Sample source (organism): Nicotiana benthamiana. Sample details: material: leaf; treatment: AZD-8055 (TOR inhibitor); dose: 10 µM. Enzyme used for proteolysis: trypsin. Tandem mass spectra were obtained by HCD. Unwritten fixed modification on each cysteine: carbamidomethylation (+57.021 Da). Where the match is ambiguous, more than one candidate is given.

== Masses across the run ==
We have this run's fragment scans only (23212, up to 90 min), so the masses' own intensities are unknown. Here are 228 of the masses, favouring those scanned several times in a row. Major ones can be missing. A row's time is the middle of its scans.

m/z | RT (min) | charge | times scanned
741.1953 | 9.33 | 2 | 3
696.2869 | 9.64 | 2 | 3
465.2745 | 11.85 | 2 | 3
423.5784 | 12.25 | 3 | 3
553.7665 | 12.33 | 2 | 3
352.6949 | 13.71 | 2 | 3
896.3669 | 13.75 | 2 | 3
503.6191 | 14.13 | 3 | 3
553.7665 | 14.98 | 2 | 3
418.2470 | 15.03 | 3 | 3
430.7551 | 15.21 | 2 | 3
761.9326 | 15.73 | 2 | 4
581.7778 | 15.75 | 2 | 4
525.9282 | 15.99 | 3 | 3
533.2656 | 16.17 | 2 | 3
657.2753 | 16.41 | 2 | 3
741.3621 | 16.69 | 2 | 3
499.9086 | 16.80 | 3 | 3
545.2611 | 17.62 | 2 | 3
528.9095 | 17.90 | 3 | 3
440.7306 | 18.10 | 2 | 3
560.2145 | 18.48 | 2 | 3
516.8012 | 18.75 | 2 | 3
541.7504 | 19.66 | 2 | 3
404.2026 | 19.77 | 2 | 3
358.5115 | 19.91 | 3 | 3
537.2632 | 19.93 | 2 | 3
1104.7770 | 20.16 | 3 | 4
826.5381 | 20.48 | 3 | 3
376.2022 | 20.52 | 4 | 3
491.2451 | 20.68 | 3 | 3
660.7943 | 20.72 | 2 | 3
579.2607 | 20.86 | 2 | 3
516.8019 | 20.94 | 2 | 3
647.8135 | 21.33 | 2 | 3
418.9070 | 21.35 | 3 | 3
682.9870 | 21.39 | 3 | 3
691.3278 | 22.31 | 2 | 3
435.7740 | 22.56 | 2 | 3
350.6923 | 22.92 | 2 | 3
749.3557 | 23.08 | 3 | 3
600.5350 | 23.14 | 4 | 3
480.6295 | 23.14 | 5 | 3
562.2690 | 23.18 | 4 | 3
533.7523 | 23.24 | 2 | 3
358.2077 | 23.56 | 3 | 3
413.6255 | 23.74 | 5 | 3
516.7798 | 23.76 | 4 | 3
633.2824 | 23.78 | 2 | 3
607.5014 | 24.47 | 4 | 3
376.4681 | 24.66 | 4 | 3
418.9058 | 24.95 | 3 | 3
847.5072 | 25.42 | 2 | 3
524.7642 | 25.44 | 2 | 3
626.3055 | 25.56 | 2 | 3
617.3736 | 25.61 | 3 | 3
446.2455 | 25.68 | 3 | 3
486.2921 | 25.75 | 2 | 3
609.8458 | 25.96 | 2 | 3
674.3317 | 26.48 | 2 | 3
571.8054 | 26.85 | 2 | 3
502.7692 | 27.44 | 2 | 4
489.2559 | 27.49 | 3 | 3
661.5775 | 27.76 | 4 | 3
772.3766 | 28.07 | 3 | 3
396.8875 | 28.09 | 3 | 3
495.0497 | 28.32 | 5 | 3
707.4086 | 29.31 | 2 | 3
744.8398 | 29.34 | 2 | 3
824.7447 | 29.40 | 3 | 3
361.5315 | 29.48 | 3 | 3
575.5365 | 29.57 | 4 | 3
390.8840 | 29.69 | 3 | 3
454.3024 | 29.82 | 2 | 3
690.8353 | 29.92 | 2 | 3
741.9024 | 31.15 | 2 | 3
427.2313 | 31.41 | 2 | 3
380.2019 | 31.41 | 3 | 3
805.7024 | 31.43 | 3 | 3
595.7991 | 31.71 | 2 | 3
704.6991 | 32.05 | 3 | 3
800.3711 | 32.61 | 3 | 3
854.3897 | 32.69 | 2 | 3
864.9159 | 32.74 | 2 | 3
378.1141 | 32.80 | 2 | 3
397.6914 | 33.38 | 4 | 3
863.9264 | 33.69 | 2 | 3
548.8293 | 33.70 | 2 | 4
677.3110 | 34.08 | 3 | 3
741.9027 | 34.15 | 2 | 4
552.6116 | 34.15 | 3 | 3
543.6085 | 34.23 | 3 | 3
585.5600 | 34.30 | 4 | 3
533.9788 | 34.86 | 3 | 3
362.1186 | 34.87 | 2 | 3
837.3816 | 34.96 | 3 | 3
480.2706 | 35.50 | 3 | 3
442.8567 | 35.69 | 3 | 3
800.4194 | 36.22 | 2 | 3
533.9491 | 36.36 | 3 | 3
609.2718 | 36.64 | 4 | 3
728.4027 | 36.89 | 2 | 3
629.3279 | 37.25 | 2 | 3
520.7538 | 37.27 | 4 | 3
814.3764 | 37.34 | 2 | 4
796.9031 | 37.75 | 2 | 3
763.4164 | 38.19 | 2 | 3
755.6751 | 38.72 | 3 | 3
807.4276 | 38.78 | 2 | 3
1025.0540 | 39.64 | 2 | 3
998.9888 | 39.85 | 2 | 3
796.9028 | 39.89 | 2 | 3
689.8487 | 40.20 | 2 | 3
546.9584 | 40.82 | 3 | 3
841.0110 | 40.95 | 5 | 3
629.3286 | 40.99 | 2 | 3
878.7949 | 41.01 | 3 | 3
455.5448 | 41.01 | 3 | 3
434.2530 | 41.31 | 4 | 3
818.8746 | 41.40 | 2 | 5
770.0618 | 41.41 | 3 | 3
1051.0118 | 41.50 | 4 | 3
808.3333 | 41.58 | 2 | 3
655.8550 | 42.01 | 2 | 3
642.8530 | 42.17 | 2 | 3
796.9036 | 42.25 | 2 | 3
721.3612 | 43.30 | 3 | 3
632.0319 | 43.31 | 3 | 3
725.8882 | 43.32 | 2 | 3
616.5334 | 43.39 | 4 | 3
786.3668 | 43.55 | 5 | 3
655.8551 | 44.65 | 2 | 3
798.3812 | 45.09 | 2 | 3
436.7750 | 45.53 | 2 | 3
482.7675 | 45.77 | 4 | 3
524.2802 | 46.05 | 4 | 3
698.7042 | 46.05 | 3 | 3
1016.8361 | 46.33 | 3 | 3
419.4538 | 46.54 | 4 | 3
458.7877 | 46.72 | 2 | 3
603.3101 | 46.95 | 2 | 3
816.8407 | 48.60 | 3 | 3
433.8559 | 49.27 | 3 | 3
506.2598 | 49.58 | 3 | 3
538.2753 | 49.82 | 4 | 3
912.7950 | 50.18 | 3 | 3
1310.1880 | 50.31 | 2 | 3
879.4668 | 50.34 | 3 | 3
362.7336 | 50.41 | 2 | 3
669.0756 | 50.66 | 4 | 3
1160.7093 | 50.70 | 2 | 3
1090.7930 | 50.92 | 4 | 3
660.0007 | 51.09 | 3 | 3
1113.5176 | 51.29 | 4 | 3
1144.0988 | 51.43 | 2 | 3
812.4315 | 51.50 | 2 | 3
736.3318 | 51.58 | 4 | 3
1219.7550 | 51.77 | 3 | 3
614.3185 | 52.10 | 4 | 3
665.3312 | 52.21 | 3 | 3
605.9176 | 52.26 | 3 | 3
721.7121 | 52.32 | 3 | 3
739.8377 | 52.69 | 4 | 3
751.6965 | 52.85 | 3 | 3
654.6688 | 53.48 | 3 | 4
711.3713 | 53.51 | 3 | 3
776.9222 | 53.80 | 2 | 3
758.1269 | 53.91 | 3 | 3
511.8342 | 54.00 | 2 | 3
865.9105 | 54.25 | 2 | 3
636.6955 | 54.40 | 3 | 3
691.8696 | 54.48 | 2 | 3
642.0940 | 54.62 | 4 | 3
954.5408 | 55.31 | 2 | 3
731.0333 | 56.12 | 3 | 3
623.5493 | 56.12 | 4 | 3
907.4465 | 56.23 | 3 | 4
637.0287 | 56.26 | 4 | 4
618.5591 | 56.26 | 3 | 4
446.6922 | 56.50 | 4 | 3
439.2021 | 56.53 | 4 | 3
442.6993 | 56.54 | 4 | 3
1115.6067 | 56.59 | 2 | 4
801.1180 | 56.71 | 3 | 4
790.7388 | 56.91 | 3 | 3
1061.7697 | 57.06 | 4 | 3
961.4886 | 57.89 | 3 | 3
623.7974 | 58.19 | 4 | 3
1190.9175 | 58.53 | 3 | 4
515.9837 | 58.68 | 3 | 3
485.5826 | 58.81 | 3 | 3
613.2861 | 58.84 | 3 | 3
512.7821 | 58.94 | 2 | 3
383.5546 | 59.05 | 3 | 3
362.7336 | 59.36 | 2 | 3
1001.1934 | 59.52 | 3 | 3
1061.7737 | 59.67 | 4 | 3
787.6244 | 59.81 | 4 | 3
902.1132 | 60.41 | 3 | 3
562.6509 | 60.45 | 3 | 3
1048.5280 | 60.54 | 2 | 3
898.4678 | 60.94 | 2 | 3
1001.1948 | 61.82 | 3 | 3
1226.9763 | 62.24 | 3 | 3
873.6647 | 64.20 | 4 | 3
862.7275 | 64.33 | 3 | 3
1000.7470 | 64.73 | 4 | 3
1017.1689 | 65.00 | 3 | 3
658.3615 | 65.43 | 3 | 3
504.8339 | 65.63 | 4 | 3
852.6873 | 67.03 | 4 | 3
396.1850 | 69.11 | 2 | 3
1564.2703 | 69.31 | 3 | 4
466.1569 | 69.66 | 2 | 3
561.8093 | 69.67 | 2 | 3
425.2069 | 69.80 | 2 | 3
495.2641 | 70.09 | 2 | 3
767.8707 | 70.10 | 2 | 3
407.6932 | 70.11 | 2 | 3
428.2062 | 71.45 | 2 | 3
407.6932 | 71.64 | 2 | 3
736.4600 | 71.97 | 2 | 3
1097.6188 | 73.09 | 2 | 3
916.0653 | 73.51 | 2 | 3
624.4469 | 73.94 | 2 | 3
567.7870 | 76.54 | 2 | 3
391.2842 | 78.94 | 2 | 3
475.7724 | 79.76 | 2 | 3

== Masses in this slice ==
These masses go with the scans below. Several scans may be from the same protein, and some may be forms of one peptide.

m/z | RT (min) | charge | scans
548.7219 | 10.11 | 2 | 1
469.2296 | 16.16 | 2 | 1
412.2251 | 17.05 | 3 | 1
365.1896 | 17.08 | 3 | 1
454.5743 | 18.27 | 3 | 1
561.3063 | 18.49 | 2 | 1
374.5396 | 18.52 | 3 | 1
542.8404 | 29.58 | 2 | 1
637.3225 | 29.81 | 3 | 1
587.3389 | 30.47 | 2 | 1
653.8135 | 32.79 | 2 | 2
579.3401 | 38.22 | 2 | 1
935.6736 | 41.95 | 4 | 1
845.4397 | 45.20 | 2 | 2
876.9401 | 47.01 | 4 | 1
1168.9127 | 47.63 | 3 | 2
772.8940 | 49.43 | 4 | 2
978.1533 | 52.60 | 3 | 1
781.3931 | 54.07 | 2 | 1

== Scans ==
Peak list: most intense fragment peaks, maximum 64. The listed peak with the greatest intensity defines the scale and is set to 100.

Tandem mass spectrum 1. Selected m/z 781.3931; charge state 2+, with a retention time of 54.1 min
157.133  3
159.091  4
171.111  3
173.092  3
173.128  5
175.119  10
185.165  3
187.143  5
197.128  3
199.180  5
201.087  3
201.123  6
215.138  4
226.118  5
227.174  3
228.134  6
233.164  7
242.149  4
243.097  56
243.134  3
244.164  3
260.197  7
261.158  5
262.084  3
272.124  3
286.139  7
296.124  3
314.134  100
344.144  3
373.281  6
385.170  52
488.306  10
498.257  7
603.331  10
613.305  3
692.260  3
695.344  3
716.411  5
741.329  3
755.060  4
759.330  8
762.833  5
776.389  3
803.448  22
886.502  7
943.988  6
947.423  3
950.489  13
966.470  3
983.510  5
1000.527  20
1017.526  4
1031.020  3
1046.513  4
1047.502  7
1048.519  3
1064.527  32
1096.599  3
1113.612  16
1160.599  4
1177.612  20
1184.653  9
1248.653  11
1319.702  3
Assignments: 173.092 [internal EA-CO]; 173.128 [internal SL-CO]; 199.180 [internal LI-CO]; 201.087 [internal EA]; 201.123 [internal SL]; 227.174 [internal LI]; 228.134 [internal LN]; 243.097 [b_2]; 260.197 [y_2]; 262.084 [internal NM[Oxidation]]; 272.124 [internal EAA]; 286.139 [a_3]; 296.124 [b_3-H2O]; 314.134 [b_3]; 344.144 [internal LDD]; 373.281 [y_3]; 385.170 [b_4]; 488.306 [y_4]; 498.257 [b_5]; 603.331 [y_5]; 716.411 [y_6]; 741.329 [b_7-H2O]; 759.330 [b_7]; 803.448 [y_7]; 950.489 [y_8]; 1000.527 [y_9-CH4SO]; 1046.513 [y_9-H2O]; 1047.502 [y_9-NH3]; 1064.527 [y_9]; 1113.612 [y_10-CH4SO]; 1160.599 [y_10-NH3]; 1177.612 [y_10]; 1184.653 [y_11-CH4SO]; 1248.653 [y_11]; 1319.702 [y_12]
Top hit: [Acetyl]-AEAALNM[Oxidation]SLDDLIK [99%]
Protein: THO complex subunit 4A (LOC107819595, A0A1S4CJ15, Nicotiana tabacum)

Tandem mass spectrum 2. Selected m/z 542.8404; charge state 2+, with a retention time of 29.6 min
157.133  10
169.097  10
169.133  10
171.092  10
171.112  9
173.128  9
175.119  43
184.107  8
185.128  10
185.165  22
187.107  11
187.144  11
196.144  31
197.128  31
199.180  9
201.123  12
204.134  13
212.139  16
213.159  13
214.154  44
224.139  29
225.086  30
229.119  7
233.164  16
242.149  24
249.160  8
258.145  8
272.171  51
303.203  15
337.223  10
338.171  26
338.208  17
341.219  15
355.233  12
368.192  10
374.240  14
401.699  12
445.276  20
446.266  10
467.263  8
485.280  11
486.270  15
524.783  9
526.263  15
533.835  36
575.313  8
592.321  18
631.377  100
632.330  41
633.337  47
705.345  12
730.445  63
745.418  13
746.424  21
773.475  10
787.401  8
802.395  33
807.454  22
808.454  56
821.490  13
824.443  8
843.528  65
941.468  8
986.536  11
Assignments: 214.154 [a_2]; 224.139 [b_2-H2O]; 242.149 [b_2]; 258.145 [internal SVA]; 303.203 [y_3]; 337.223 [b_3-H2O]; 338.208 [b_3-NH3]; 355.233 [b_3]; 374.240 [y_4]; 445.276 [y_5]; 533.835 [precursor-H2O++]; 631.377 [y_7]; 730.445 [y_8]; 821.490 [b_9-H2O]; 843.528 [y_9]
Top hit: QLLVSVAAGVK [99%]
Protein: Pyrroline-5-carboxylate reductase (LOC104223920, A0A1U7WHP0, Nicotiana sylvestris)

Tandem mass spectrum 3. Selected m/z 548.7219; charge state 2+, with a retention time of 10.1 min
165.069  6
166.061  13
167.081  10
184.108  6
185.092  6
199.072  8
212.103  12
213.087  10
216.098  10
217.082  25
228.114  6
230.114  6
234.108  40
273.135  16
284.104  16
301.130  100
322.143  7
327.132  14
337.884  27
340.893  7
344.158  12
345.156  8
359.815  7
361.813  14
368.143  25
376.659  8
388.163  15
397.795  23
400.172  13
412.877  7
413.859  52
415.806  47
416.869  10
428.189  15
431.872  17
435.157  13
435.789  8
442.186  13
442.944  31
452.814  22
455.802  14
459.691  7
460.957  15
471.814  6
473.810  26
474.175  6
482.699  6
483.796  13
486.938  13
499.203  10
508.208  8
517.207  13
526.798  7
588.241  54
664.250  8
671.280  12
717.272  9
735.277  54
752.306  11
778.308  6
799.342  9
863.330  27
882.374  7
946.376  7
Assignments: 216.098 [y_2-H2O]; 217.082 [y_2-NH3]; 234.108 [y_2]; 273.135 [a_2]; 301.130 [b_2]; 344.158 [y_3-H2O]; 368.143 [b_6++]; 388.163 [b_3]; 435.157 [internal SESM]; 474.175 [b_8-NH3++]; 482.699 [b_8++]; 517.207 [b_4]; 717.272 [b_6-H2O]; 735.277 [b_6]; 778.308 [y_7-H2O]; 863.330 [b_7]; 946.376 [b_8-H2O]
Top hit: YHSESMQTN [40%] or YHSEAM[Oxidation]QTN [35%] or something unlisted [25%]

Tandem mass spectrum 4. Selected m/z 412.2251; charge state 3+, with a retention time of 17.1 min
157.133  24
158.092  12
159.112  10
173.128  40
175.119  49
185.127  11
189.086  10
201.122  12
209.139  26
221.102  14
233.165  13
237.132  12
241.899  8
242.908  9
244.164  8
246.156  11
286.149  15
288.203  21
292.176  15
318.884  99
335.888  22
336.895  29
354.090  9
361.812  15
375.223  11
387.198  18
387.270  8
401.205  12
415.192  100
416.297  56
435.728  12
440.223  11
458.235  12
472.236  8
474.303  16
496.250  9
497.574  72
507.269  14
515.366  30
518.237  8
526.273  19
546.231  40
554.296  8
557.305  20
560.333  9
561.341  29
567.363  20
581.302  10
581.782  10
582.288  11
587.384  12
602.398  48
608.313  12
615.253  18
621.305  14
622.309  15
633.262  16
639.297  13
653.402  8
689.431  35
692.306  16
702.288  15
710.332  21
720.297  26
Assignments: 286.149 [b_2]; 387.198 [a_3]; 415.192 [b_3]; 416.297 [y_3]; 515.366 [y_4]; 518.237 [a_4]; 546.231 [b_4]; 602.398 [y_5]; 615.253 [b_5-H2O]; 633.262 [b_5]; 689.431 [y_6]; 692.306 [a_6]; 702.288 [b_6-H2O]; 720.297 [b_6]
Top hit: REEMSSVLRK [99%]
Protein: 60S ribosomal protein L36 (LOC104218879, A0A1U7W0G4, Nicotiana sylvestris)

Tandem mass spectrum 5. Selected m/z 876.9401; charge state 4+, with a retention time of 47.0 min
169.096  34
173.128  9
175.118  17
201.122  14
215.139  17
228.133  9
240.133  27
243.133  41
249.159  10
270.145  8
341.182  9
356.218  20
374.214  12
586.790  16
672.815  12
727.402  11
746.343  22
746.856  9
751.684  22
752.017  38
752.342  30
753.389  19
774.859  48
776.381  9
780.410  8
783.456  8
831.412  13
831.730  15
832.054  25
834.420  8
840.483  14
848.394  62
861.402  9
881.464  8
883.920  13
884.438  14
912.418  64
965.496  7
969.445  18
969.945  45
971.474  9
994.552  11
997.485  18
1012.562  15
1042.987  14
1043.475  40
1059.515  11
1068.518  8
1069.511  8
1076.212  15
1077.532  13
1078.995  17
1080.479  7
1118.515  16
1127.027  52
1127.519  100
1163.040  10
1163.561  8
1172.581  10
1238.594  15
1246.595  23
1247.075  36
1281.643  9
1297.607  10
Assignments: 169.096 [internal PA]; 175.118 [y_1]; 215.139 [a_2]; 228.133 [internal NI]; 240.133 [internal PAA]; 243.133 [b_2]; 270.145 [internal ATP]; 341.182 [internal ATPA]; 356.218 [b_3]; 374.214 [y_3]; 586.790 [y_11++]; 672.815 [y_13++]; 727.402 [b_7]; 746.343 [y_14++]; 752.017 [y_22+++]; 774.859 [y_15++]; 831.730 [y_25+++]; 840.483 [b_8]; 848.394 [y_16++]; 883.920 [y_17++]; 912.418 [y_18++]; 969.945 [y_19++]; 994.552 [b_10-H2O]; 1012.562 [b_10]; 1043.475 [y_20++]; 1078.995 [y_21++]; 1118.515 [y_22-H2O++]; 1127.519 [y_22++]; 1163.040 [y_23++]; 1172.581 [y_11]; 1247.075 [y_25++]; 1297.607 [y_26++]
Top hit: IEIVGTNIATPAAPAFN[Deamidated]GAFGFGDTNGGPRTDQAR [90%]
Protein: a variant or close relative of THO complex subunit 4A (LOC107819595, A0A1S4CJ15, Nicotiana tabacum)

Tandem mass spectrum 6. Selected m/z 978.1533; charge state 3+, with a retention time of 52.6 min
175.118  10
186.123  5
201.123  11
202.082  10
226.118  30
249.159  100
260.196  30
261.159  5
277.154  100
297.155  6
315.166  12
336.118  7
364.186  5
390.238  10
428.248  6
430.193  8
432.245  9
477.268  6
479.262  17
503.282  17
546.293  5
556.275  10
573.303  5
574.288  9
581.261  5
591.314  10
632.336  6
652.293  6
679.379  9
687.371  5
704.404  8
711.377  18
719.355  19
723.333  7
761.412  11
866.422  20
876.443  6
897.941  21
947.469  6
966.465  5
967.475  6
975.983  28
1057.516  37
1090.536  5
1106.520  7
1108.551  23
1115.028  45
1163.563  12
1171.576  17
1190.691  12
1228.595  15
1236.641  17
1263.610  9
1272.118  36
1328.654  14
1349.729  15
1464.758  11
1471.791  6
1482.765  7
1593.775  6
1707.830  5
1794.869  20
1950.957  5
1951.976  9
Assignments: 201.123 [internal IS]; 202.082 [internal SN]; 249.159 [a_2]; 260.196 [y_2]; 261.159 [internal LF]; 277.154 [b_2]; 297.155 [internal ISN-H2O]; 315.166 [internal ISN]; 336.118 [internal DYG]; 364.186 [internal YIS]; 390.238 [b_3]; 428.248 [internal ISNL]; 430.193 [internal SNLD]; 432.245 [y_4]; 477.268 [b_4]; 503.282 [y_5]; 573.303 [b_5-H2O]; 574.288 [b_5-NH3]; 591.314 [b_5]; 687.371 [b_6-NH3]; 704.404 [b_6]; 719.355 [y_7]; 866.422 [y_8]; 897.941 [y_16++]; 947.469 [y_17++]; 967.475 [y_18-NH3++]; 975.983 [y_18++]; 1057.516 [y_19++]; 1090.536 [y_10-H2O]; 1106.520 [y_20-NH3++]; 1108.551 [y_10]; 1115.028 [y_20++]; 1171.576 [y_21++]; 1228.595 [y_22++]; 1236.641 [y_11]; 1263.610 [y_23-NH3++]; 1272.118 [y_23++]; 1328.654 [y_24++]; 1349.729 [y_12]; 1464.758 [y_13]; 1707.830 [y_15]; 1794.869 [y_16]; 1950.957 [y_18]; 1951.976 [y_18 isotope]
Top hit: LYISNLDYGVSNEDIKELFSEAGDLK [99%]
Protein: THO complex subunit 4A (LOC107819595, A0A1S4CJ15, Nicotiana tabacum)

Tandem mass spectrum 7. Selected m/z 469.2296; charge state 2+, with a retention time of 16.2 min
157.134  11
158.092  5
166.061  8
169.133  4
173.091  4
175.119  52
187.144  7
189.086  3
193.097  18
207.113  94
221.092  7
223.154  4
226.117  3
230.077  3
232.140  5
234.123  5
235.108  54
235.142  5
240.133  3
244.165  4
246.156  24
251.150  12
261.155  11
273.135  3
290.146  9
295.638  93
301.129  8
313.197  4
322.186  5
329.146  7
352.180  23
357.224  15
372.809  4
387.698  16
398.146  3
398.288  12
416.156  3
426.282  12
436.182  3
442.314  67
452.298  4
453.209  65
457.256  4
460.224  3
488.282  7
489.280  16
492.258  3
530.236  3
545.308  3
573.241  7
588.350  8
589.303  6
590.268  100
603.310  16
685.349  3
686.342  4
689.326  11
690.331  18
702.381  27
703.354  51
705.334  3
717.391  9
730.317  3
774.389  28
Assignments: 158.092 [y_1-NH3]; 175.119 [y_1]; 207.113 [a_2]; 223.154 [internal IH-CO]; 234.123 [b_4-H2O++]; 235.108 [b_2]; 251.150 [internal IH]; 273.135 [internal HY-CO]; 290.146 [y_2]; 295.638 [y_4++]; 301.129 [internal HY]; 322.186 [internal AIH]; 352.180 [y_5++]; 387.698 [y_6++]; 416.156 [internal HYD]; 436.182 [y_3-NH3]; 453.209 [y_3]; 460.224 [precursor-H2O++]; 573.241 [y_4-NH3]; 590.268 [y_4]; 703.354 [y_5]; 774.389 [y_6]
Top hit: YAIHYDR [99%]
Protein: THO complex subunit 4A (LOC107819595, A0A1S4CJ15, Nicotiana tabacum)

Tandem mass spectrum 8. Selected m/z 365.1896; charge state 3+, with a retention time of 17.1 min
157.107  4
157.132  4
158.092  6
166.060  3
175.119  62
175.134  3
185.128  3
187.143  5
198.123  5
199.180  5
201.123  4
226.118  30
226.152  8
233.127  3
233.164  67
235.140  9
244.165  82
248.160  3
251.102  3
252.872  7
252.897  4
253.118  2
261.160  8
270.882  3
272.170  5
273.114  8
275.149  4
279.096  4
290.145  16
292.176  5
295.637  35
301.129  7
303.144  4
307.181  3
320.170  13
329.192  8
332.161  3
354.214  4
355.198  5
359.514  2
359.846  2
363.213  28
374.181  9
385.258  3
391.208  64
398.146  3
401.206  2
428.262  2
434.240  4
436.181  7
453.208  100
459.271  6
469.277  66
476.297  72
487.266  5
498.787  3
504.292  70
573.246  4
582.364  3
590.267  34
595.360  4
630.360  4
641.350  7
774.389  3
Relative to scan 7, this peptide measures about 156.10 Da heavier. Shared peaks include scan 7's y_1, y_2, y_3, y_4, y_4++ and y_6. Moved by the same mass: that scan's b_2 to 391.208 (b_3 here).
Assignments: 157.107 [y_1-H2O]; 157.132 [internal AI-CO]; 158.092 [y_1-NH3]; 175.119 [y_1]; 185.128 [internal AI]; 251.102 [internal YD-CO]; 279.096 [internal YD]; 290.145 [y_2]; 292.176 [a_2]; 295.637 [y_4++]; 301.129 [internal HY]; 303.144 [b_2-NH3]; 320.170 [b_2]; 359.514 [precursor-NH3+++]; 359.846 [precursor-NH3+++ isotope]; 363.213 [a_3]; 374.181 [b_3-NH3]; 391.208 [b_3]; 436.181 [y_3-NH3]; 453.208 [y_3]; 476.297 [a_4]; 487.266 [b_4-NH3]; 504.292 [b_4]; 573.246 [y_4-NH3]; 590.267 [y_4]; 641.350 [b_5]; 774.389 [y_6]
Top hit: RYAIHYDR [99%]
Protein: THO complex subunit 4A (LOC107819595, A0A1S4CJ15, Nicotiana tabacum)

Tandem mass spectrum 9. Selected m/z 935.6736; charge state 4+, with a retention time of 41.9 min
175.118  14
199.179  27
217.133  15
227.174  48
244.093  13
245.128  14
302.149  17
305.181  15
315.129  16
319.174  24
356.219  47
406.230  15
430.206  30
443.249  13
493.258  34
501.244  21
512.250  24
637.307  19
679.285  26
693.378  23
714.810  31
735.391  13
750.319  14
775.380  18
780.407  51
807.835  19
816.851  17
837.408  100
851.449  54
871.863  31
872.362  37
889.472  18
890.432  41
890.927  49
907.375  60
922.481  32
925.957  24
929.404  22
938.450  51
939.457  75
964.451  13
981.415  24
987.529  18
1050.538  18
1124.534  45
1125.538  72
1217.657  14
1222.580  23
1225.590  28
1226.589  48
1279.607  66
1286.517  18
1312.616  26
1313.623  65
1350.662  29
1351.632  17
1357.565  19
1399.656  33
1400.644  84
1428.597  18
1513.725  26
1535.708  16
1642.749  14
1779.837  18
Assignments: 302.149 [internal PFG]; 305.181 [y_3]; 315.129 [internal ADQ]; 406.230 [y_4]; 430.206 [internal PFGQ]; 493.258 [y_5]; 501.244 [internal PFGQA]; 679.285 [b_12++]; 693.378 [y_7]; 714.810 [b_13++]; 750.319 [b_14++]; 780.407 [y_8]; 807.835 [b_15++]; 851.449 [y_9]; 871.863 [b_16++]; 872.362 [b_16++ isotope]; 890.432 [y_19++]; 890.927 [y_19++ isotope]; 907.375 [b_17++]; 922.481 [y_10]; 1050.538 [y_11]; 1222.580 [y_13]; 1279.607 [y_14]; 1286.517 [b_11]; 1350.662 [y_15]; 1357.565 [b_12]; 1428.597 [b_13]; 1535.708 [y_17]; 1779.837 [y_19]
Top hit: APEAAWNHDM[Oxidation]FAAADQAFPFGQAGGDQAASSISTGTK [98%]
Protein: a variant or close relative of THO complex subunit 4A (LOC107819595, A0A1S4CJ15, Nicotiana tabacum)

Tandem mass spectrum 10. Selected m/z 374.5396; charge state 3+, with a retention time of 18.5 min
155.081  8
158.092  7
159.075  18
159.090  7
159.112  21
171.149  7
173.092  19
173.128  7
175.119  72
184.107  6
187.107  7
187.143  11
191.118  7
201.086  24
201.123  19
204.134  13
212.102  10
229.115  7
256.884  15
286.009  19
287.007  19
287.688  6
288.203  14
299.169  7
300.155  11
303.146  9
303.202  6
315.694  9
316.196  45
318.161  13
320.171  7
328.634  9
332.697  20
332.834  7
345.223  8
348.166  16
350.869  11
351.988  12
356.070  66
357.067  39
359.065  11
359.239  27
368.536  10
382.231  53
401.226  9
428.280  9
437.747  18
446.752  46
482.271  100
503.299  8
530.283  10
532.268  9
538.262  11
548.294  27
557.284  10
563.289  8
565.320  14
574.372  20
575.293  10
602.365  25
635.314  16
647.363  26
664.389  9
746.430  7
Assignments: 155.081 [internal TA-H2O]; 158.092 [y_1-NH3]; 159.075 [b_2]; 173.092 [internal TA]; 175.119 [y_1]; 201.086 [internal AE]; 212.102 [b_3-H2O]; 300.155 [internal AEV]; 332.697 [y_5++]; 368.536 [precursor-H2O+++]; 382.231 [y_6++]; 401.226 [y_3-NH3]; 437.747 [y_7-H2O++]; 446.752 [y_7++]; 482.271 [y_8++]; 548.294 [y_4-NH3]; 565.320 [y_4]; 647.363 [y_5-NH3]; 664.389 [y_5]; 746.430 [y_6-NH3]
Top hit: GTAEVVFSRR [99%]
Protein: THO complex subunit 4A (LOC107819595, A0A1S4CJ15, Nicotiana tabacum)

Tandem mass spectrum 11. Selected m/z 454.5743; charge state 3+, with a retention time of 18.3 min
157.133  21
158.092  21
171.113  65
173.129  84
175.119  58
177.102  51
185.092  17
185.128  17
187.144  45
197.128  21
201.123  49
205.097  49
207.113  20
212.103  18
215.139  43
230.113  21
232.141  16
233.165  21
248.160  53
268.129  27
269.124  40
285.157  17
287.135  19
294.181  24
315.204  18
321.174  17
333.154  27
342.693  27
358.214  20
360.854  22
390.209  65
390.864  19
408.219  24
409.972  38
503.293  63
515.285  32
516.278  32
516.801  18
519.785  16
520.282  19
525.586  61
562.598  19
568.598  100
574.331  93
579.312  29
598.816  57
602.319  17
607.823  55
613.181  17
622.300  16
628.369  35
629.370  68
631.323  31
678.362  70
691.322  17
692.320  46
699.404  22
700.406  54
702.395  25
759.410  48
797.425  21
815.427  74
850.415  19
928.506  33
Assignments: 177.102 [a_2]; 205.097 [b_2]; 248.160 [y_2]; 269.124 [internal GTQ-H2O]; 287.135 [internal GTQ]; 408.219 [y_7++]; 519.785 [y_9-H2O++]; 520.282 [y_9-H2O++ isotope]; 579.312 [y_10++]; 598.816 [y_11-H2O++]; 607.823 [y_11++]; 678.362 [y_6]; 815.427 [y_7]; 928.506 [y_8]
Top hit: FGTQIHTETVTK [99%]
Protein: Thioredoxin reductase (LOC104218868, A0A1U7W0E9, Nicotiana sylvestris)

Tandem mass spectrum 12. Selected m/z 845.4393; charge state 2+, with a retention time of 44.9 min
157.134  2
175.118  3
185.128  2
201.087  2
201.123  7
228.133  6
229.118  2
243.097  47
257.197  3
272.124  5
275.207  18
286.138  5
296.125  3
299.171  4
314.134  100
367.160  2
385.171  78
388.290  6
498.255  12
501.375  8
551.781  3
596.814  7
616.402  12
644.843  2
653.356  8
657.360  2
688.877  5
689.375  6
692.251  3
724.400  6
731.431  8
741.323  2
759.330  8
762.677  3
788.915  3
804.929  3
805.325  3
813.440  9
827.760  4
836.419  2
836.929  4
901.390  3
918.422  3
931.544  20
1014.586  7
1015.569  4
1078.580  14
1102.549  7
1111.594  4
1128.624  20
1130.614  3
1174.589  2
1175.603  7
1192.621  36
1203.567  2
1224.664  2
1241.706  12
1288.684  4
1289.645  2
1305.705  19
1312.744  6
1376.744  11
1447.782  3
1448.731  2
Against scan 1, this peptide measures about 128.09 Da heavier. Recurring here: that scan's b_2, b_3, b_4, b_5 and b_7. Shifted by that mass: scan 1's y_2 to 388.290 (y_3 here), y_3 to 501.375 (y_4 here), y_4 to 616.402 (y_5 here), y_5 to 731.431 (y_6 here), y_7 to 931.544 (y_8 here).
Assignments: 157.134 [internal AL-CO]; 185.128 [internal AL]; 201.087 [internal EA]; 201.123 [internal SL]; 228.133 [internal LN]; 229.118 [internal LD]; 243.097 [b_2]; 257.197 [y_2-H2O]; 272.124 [internal EAA]; 275.207 [y_2]; 286.138 [a_3]; 296.125 [b_3-H2O]; 299.171 [internal ALN]; 314.134 [b_3]; 367.160 [b_4-H2O]; 385.171 [b_4]; 388.290 [y_3]; 498.255 [b_5]; 501.375 [y_4]; 596.814 [y_10++]; 616.402 [y_5]; 644.843 [y_11-NH3++]; 653.356 [y_11++]; 688.877 [y_12++]; 689.375 [y_12++ isotope]; 724.400 [y_13++]; 731.431 [y_6]; 741.323 [b_7-H2O]; 759.330 [b_7]; 788.915 [y_14++]; 813.440 [precursor-CH4SO++]; 836.929 [precursor-NH3++]; 931.544 [y_8]; 1014.586 [y_9-CH4SO]; 1078.580 [y_9]; 1128.624 [y_10-CH4SO]; 1175.603 [y_10-NH3]; 1192.621 [y_10]; 1241.706 [y_11-CH4SO]; 1288.684 [y_11-NH3]; 1305.705 [y_11]; 1312.744 [y_12-CH4SO]; 1376.744 [y_12]; 1447.782 [y_13]
Top hit: [Acetyl]-AEAALNM[Oxidation]SLDDLIKK [99%]
Protein: THO complex subunit 4A (LOC107819595, A0A1S4CJ15, Nicotiana tabacum)

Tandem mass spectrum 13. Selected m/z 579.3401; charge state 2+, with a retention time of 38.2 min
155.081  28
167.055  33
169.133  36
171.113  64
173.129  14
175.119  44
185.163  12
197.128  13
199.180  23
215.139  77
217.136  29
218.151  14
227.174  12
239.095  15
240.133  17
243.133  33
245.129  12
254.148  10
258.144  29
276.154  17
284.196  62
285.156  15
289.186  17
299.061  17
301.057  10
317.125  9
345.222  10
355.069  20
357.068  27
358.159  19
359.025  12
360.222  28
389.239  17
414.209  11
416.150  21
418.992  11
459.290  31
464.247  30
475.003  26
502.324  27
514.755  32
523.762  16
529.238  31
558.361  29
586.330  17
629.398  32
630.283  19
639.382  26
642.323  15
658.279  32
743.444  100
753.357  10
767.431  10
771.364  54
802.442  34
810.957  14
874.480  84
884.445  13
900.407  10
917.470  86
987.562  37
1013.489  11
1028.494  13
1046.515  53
Assignments: 171.113 [b_2]; 218.151 [y_2]; 284.196 [b_3]; 285.156 [internal NAV]; 289.186 [y_3]; 317.125 [internal MNA]; 360.222 [y_4]; 459.290 [y_5]; 558.361 [y_6]; 629.398 [y_7]; 743.444 [y_8]; 874.480 [y_9]; 987.562 [y_10]
Top hit: GILMNAVVAAAK [99%]
Protein: Pyrroline-5-carboxylate reductase (LOC104223920, A0A1U7WHP0, Nicotiana sylvestris)

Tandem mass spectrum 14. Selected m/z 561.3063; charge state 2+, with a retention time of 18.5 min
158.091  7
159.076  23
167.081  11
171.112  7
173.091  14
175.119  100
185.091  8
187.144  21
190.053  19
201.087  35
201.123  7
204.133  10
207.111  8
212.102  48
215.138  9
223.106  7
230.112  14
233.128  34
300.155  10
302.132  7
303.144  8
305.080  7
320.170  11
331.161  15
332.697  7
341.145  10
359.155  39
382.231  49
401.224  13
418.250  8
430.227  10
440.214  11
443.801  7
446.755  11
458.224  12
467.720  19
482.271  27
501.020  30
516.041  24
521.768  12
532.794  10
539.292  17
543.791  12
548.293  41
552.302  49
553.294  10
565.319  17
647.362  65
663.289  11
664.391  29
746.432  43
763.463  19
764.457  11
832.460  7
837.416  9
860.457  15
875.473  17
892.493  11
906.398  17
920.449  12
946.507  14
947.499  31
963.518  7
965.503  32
Same neutral mass as scan 10, in a different charge state and at about the same time. The peaks in common include that scan's b_2, y_1, y_4, y_5, y_5++, y_6++, y_7++ and y_8++.
Assignments: 158.091 [y_1-NH3]; 159.076 [b_2]; 173.091 [internal TA]; 175.119 [y_1]; 201.087 [internal AE]; 212.102 [b_3-H2O]; 230.112 [b_3]; 300.155 [internal AEV]; 302.132 [internal TAE]; 331.161 [a_4]; 332.697 [y_5++]; 341.145 [b_4-H2O]; 359.155 [b_4]; 382.231 [y_6++]; 401.224 [y_3-NH3]; 418.250 [y_3]; 430.227 [a_5]; 440.214 [b_5-H2O]; 446.755 [y_7++]; 458.224 [b_5]; 482.271 [y_8++]; 532.794 [y_9++]; 548.293 [y_4-NH3]; 552.302 [precursor-H2O++]; 565.319 [y_4]; 647.362 [y_5-NH3]; 664.391 [y_5]; 746.432 [y_6-NH3]; 763.463 [y_6]; 875.473 [y_7-NH3]; 892.493 [y_7]; 946.507 [y_8-NH3]; 947.499 [b_9]
Top hit: GTAEVVFSRR [99%]
Protein: THO complex subunit 4A (LOC107819595, A0A1S4CJ15, Nicotiana tabacum)

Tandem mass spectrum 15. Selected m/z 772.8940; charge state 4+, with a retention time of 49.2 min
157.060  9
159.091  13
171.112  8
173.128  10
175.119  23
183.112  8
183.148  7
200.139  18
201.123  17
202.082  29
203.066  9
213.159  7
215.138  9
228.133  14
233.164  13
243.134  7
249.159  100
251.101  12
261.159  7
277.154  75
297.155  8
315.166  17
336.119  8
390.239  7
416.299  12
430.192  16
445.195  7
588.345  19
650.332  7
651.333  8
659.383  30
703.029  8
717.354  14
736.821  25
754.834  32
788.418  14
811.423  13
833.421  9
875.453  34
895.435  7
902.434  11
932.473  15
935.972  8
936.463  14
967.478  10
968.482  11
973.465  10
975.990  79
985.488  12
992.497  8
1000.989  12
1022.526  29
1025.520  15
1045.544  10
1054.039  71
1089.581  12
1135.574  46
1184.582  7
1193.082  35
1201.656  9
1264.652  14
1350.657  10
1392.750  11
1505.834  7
Relative to scan 6, this peptide measures about 156.11 Da heavier. Shared peaks include scan 6's b_2 and b_3. Shifted by that mass: scan 6's y_2 to 416.299 (y_3 here), y_4 to 588.345 (y_5 here), y_5 to 659.383 (y_6 here), y_7 to 875.453 (y_8 here), y_8 to 1022.526 (y_9 here).
Assignments: 173.128 [internal IS-CO]; 175.119 [y_1]; 183.112 [internal IS-H2O]; 200.139 [y_3-NH3++]; 201.123 [internal IS]; 202.082 [internal SN]; 215.138 [internal EL-CO]; 228.133 [internal NL]; 233.164 [internal LF-CO]; 243.134 [internal EL]; 249.159 [a_2]; 261.159 [internal LF]; 277.154 [b_2]; 297.155 [internal ISN-H2O]; 315.166 [internal ISN]; 336.119 [internal DYG]; 390.239 [b_3]; 416.299 [y_3]; 430.192 [internal SNLD]; 588.345 [y_5]; 659.383 [y_6]; 703.029 [y_19+++]; 788.418 [y_7]; 833.421 [y_22+++]; 875.453 [y_8]; 932.473 [y_16++]; 967.478 [y_17-NH3++]; 968.482 [b_17-H2O++]; 975.990 [y_17++]; 992.497 [y_26+++]; 1022.526 [y_9]; 1025.520 [y_18++]; 1054.039 [y_19++]; 1135.574 [y_20++]; 1184.582 [y_21-NH3++]; 1193.082 [y_21++]; 1264.652 [y_11]; 1392.750 [y_12]; 1505.834 [y_13]
Top hit: LYISNLDYGVSNEDIKELFSEAGDLKR [99%]
Protein: THO complex subunit 4A (LOC107819595, A0A1S4CJ15, Nicotiana tabacum)

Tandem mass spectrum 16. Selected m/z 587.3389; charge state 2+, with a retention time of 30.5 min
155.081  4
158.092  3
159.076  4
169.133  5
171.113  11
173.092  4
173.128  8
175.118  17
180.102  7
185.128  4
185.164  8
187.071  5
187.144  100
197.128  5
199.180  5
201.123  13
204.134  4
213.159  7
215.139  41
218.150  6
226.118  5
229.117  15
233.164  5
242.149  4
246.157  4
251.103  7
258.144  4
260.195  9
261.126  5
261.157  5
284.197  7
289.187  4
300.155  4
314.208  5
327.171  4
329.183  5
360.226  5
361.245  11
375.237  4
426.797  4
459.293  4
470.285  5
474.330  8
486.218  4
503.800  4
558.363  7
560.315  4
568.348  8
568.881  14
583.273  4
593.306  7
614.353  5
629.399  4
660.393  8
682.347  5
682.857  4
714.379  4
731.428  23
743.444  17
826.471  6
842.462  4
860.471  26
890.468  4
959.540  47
Against scan 13, this peptide measures about 16.00 Da heavier. Shared peaks include scan 13's b_3, y_2, y_3, y_4, y_5, y_6, y_7 and y_8. Shifted by that mass: that scan's y_9 to 890.468.
Assignments: 171.113 [b_2]; 201.123 [y_2-NH3]; 218.150 [y_2]; 284.197 [b_3]; 289.187 [y_3]; 360.226 [y_4]; 459.293 [y_5]; 558.363 [y_6]; 629.399 [y_7]; 743.444 [y_8]; 890.468 [y_9]
Top hit: GILM[Oxidation]NAVVAAAK [90%]
Protein: Pyrroline-5-carboxylate reductase (LOC104223920, A0A1U7WHP0, Nicotiana sylvestris)

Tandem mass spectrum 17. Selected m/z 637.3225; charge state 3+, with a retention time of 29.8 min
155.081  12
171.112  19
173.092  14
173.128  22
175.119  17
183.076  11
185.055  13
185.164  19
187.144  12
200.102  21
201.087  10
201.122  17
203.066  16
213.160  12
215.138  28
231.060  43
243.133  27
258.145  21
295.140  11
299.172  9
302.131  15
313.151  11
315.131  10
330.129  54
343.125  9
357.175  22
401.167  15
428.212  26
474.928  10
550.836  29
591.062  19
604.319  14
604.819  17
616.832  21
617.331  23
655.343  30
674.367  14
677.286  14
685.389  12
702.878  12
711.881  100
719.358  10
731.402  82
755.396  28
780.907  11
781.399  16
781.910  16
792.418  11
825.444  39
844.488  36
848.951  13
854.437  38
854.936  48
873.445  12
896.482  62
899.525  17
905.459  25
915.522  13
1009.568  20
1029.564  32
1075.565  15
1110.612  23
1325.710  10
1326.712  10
Assignments: 203.066 [a_2]; 231.060 [b_2]; 258.145 [y_2-H2O]; 302.131 [a_3]; 313.151 [internal ASPG]; 330.129 [b_3]; 401.167 [b_4]; 655.343 [y_5]; 702.878 [y_14-H2O++]; 711.881 [y_14++]; 755.396 [y_15++]; 781.910 [y_16-H2O++]; 825.444 [y_7]; 896.482 [y_8]; 1009.568 [y_9]; 1110.612 [y_10]; 1325.710 [y_13]; 1326.712 [y_13 isotope]
Top hit: DDVASPGGTTIAGIHELEK [99%]
Protein: Pyrroline-5-carboxylate reductase (LOC104223920, A0A1U7WHP0, Nicotiana sylvestris)

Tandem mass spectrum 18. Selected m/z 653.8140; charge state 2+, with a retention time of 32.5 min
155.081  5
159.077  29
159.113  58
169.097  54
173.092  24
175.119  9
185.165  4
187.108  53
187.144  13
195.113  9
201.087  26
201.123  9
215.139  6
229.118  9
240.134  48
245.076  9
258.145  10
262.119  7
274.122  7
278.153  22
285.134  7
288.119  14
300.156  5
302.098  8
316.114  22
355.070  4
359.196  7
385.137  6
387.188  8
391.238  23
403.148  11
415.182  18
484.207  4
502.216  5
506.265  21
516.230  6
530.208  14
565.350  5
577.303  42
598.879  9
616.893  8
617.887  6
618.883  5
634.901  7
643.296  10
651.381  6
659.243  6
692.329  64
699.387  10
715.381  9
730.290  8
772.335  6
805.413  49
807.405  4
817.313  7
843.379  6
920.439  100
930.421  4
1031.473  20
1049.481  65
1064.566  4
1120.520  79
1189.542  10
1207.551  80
Assignments: 159.077 [internal SA]; 159.113 [a_2]; 169.097 [b_2-H2O]; 173.092 [internal AE-CO]; 187.108 [b_2]; 201.087 [internal AE]; 201.123 [internal DL-CO]; 229.118 [internal DL]; 240.134 [b_3-H2O]; 245.076 [internal ED]; 258.145 [b_3]; 278.153 [y_2]; 288.119 [internal SAE]; 300.156 [internal LDA]; 302.098 [internal DAD]; 316.114 [internal AED]; 359.196 [a_4]; 387.188 [b_4]; 391.238 [y_3]; 403.148 [internal SAED]; 415.182 [internal DLDA]; 484.207 [b_5-H2O]; 502.216 [b_5]; 506.265 [y_4]; 577.303 [y_5]; 692.329 [y_6]; 805.413 [y_7]; 920.439 [y_8]; 1031.473 [y_9-H2O]; 1049.481 [y_9]; 1120.520 [y_10]; 1189.542 [y_11-H2O]; 1207.551 [y_11]
Top hit: VSAEDLDADLMK [99%]
Protein: THO complex subunit 4A (LOC107819595, A0A1S4CJ15, Nicotiana tabacum)

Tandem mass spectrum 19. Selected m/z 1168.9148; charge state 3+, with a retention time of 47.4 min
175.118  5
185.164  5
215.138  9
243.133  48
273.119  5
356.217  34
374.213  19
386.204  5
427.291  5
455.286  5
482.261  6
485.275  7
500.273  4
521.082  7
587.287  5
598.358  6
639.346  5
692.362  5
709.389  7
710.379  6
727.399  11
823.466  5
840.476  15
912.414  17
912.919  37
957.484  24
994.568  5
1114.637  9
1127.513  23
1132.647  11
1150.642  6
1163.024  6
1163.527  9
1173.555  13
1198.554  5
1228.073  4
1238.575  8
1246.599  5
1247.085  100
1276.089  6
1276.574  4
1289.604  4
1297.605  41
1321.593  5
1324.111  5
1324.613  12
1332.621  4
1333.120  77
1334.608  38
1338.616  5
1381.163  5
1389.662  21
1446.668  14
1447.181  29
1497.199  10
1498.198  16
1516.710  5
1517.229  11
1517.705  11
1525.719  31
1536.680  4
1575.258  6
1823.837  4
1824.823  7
Same neutral mass as scan 5, at another charge and at about the same time. A modification may sit on another residue here, which would move the fragments between the two sites. Recurring here: that scan's b_7, b_8, y_1, y_3, y_22++, y_23++, y_25++ and y_26++.
Assignments: 175.118 [y_1]; 215.138 [a_2]; 243.133 [b_2]; 273.119 [internal GTN]; 356.217 [b_3]; 374.213 [y_3]; 386.204 [internal GTNI]; 427.291 [a_4]; 455.286 [b_4]; 587.287 [y_11++]; 709.389 [b_7-H2O]; 710.379 [b_7-NH3]; 727.399 [b_7]; 823.466 [b_8-NH3]; 840.476 [b_8]; 912.919 [y_18++]; 957.484 [y_9]; 994.568 [b_10-H2O]; 1127.513 [y_22++]; 1163.024 [y_23++]; 1163.527 [y_23++ isotope]; 1173.555 [y_11]; 1198.554 [y_24++]; 1238.575 [y_25-NH3++]; 1247.085 [y_25++]; 1297.605 [y_26++]; 1324.111 [y_27-H2O++]; 1324.613 [y_27-NH3++]; 1333.120 [y_27++]; 1381.163 [y_28-NH3++]; 1389.662 [y_28++]; 1446.668 [y_29++]; 1447.181 [y_29++ isotope]; 1497.199 [y_30++]; 1516.710 [y_31-H2O++]; 1525.719 [y_31++]; 1575.258 [y_32++]; 1824.823 [y_18]
Top hit: IEIVGTNIATPAAPAFNGAFGFGDTN[Deamidated]GGPRTDQAR [95%]
Protein: a variant or close relative of THO complex subunit 4A (LOC107819595, A0A1S4CJ15, Nicotiana tabacum)

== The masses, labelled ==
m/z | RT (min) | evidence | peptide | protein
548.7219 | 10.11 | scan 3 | YHSESMQTN (only a guess) | -
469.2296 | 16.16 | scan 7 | YAIHYDR | THO complex subunit 4A (A0A1S4CJ15)
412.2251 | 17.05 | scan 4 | REEMSSVLRK | 60S ribosomal protein L36 (A0A1U7W0G4)
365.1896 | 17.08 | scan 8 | RYAIHYDR | THO complex subunit 4A (A0A1S4CJ15)
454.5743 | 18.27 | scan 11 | FGTQIHTETVTK | Thioredoxin reductase (A0A1U7W0E9)
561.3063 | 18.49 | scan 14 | GTAEVVFSRR | THO complex subunit 4A (A0A1S4CJ15)
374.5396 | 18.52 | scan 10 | GTAEVVFSRR | THO complex subunit 4A (A0A1S4CJ15)
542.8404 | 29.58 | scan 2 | QLLVSVAAGVK | Pyrroline-5-carboxylate reductase (A0A1U7WHP0)
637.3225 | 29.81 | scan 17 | DDVASPGGTTIAGIHELEK | Pyrroline-5-carboxylate reductase (A0A1U7WHP0)
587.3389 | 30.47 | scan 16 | GILM[Oxidation]NAVVAAAK | Pyrroline-5-carboxylate reductase (A0A1U7WHP0)
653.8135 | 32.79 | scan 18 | VSAEDLDADLMK | THO complex subunit 4A (A0A1S4CJ15)
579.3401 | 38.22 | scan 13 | GILMNAVVAAAK | Pyrroline-5-carboxylate reductase (A0A1U7WHP0)
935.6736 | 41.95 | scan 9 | APEAAWNHDM[Oxidation]FAAADQAFPFGQAGGDQAASSISTGTK | a variant or close relative of THO complex subunit 4A (A0A1S4CJ15)
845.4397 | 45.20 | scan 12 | [Acetyl]-AEAALNM[Oxidation]SLDDLIKK | THO complex subunit 4A (A0A1S4CJ15)
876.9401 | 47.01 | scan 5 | IEIVGTNIATPAAPAFN[Deamidated]GAFGFGDTNGGPRTDQAR | a variant or close relative of THO complex subunit 4A (A0A1S4CJ15)
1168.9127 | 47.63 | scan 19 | IEIVGTNIATPAAPAFNGAFGFGDTN[Deamidated]GGPRTDQAR | a variant or close relative of THO complex subunit 4A (A0A1S4CJ15)
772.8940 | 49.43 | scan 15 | LYISNLDYGVSNEDIKELFSEAGDLKR | THO complex subunit 4A (A0A1S4CJ15)
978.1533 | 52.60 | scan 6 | LYISNLDYGVSNEDIKELFSEAGDLK | THO complex subunit 4A (A0A1S4CJ15)
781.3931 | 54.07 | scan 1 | [Acetyl]-AEAALNM[Oxidation]SLDDLIK | THO complex subunit 4A (A0A1S4CJ15)

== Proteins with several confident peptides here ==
- Scans 1, 5, 6, 7, 8, 9, 10, 12, 14, 15, 18 and 19: 10 peptides of THO complex subunit 4A (LOC107819595, A0A1S4CJ15, Nicotiana tabacum) or of its close relatives.
- Scans 2, 13, 16 and 17: 3 peptides of Pyrroline-5-carboxylate reductase (LOC104223920, A0A1U7WHP0, Nicotiana sylvestris). These scans cover residues 100-110, 235-253 and 258-269 of its 277 residues.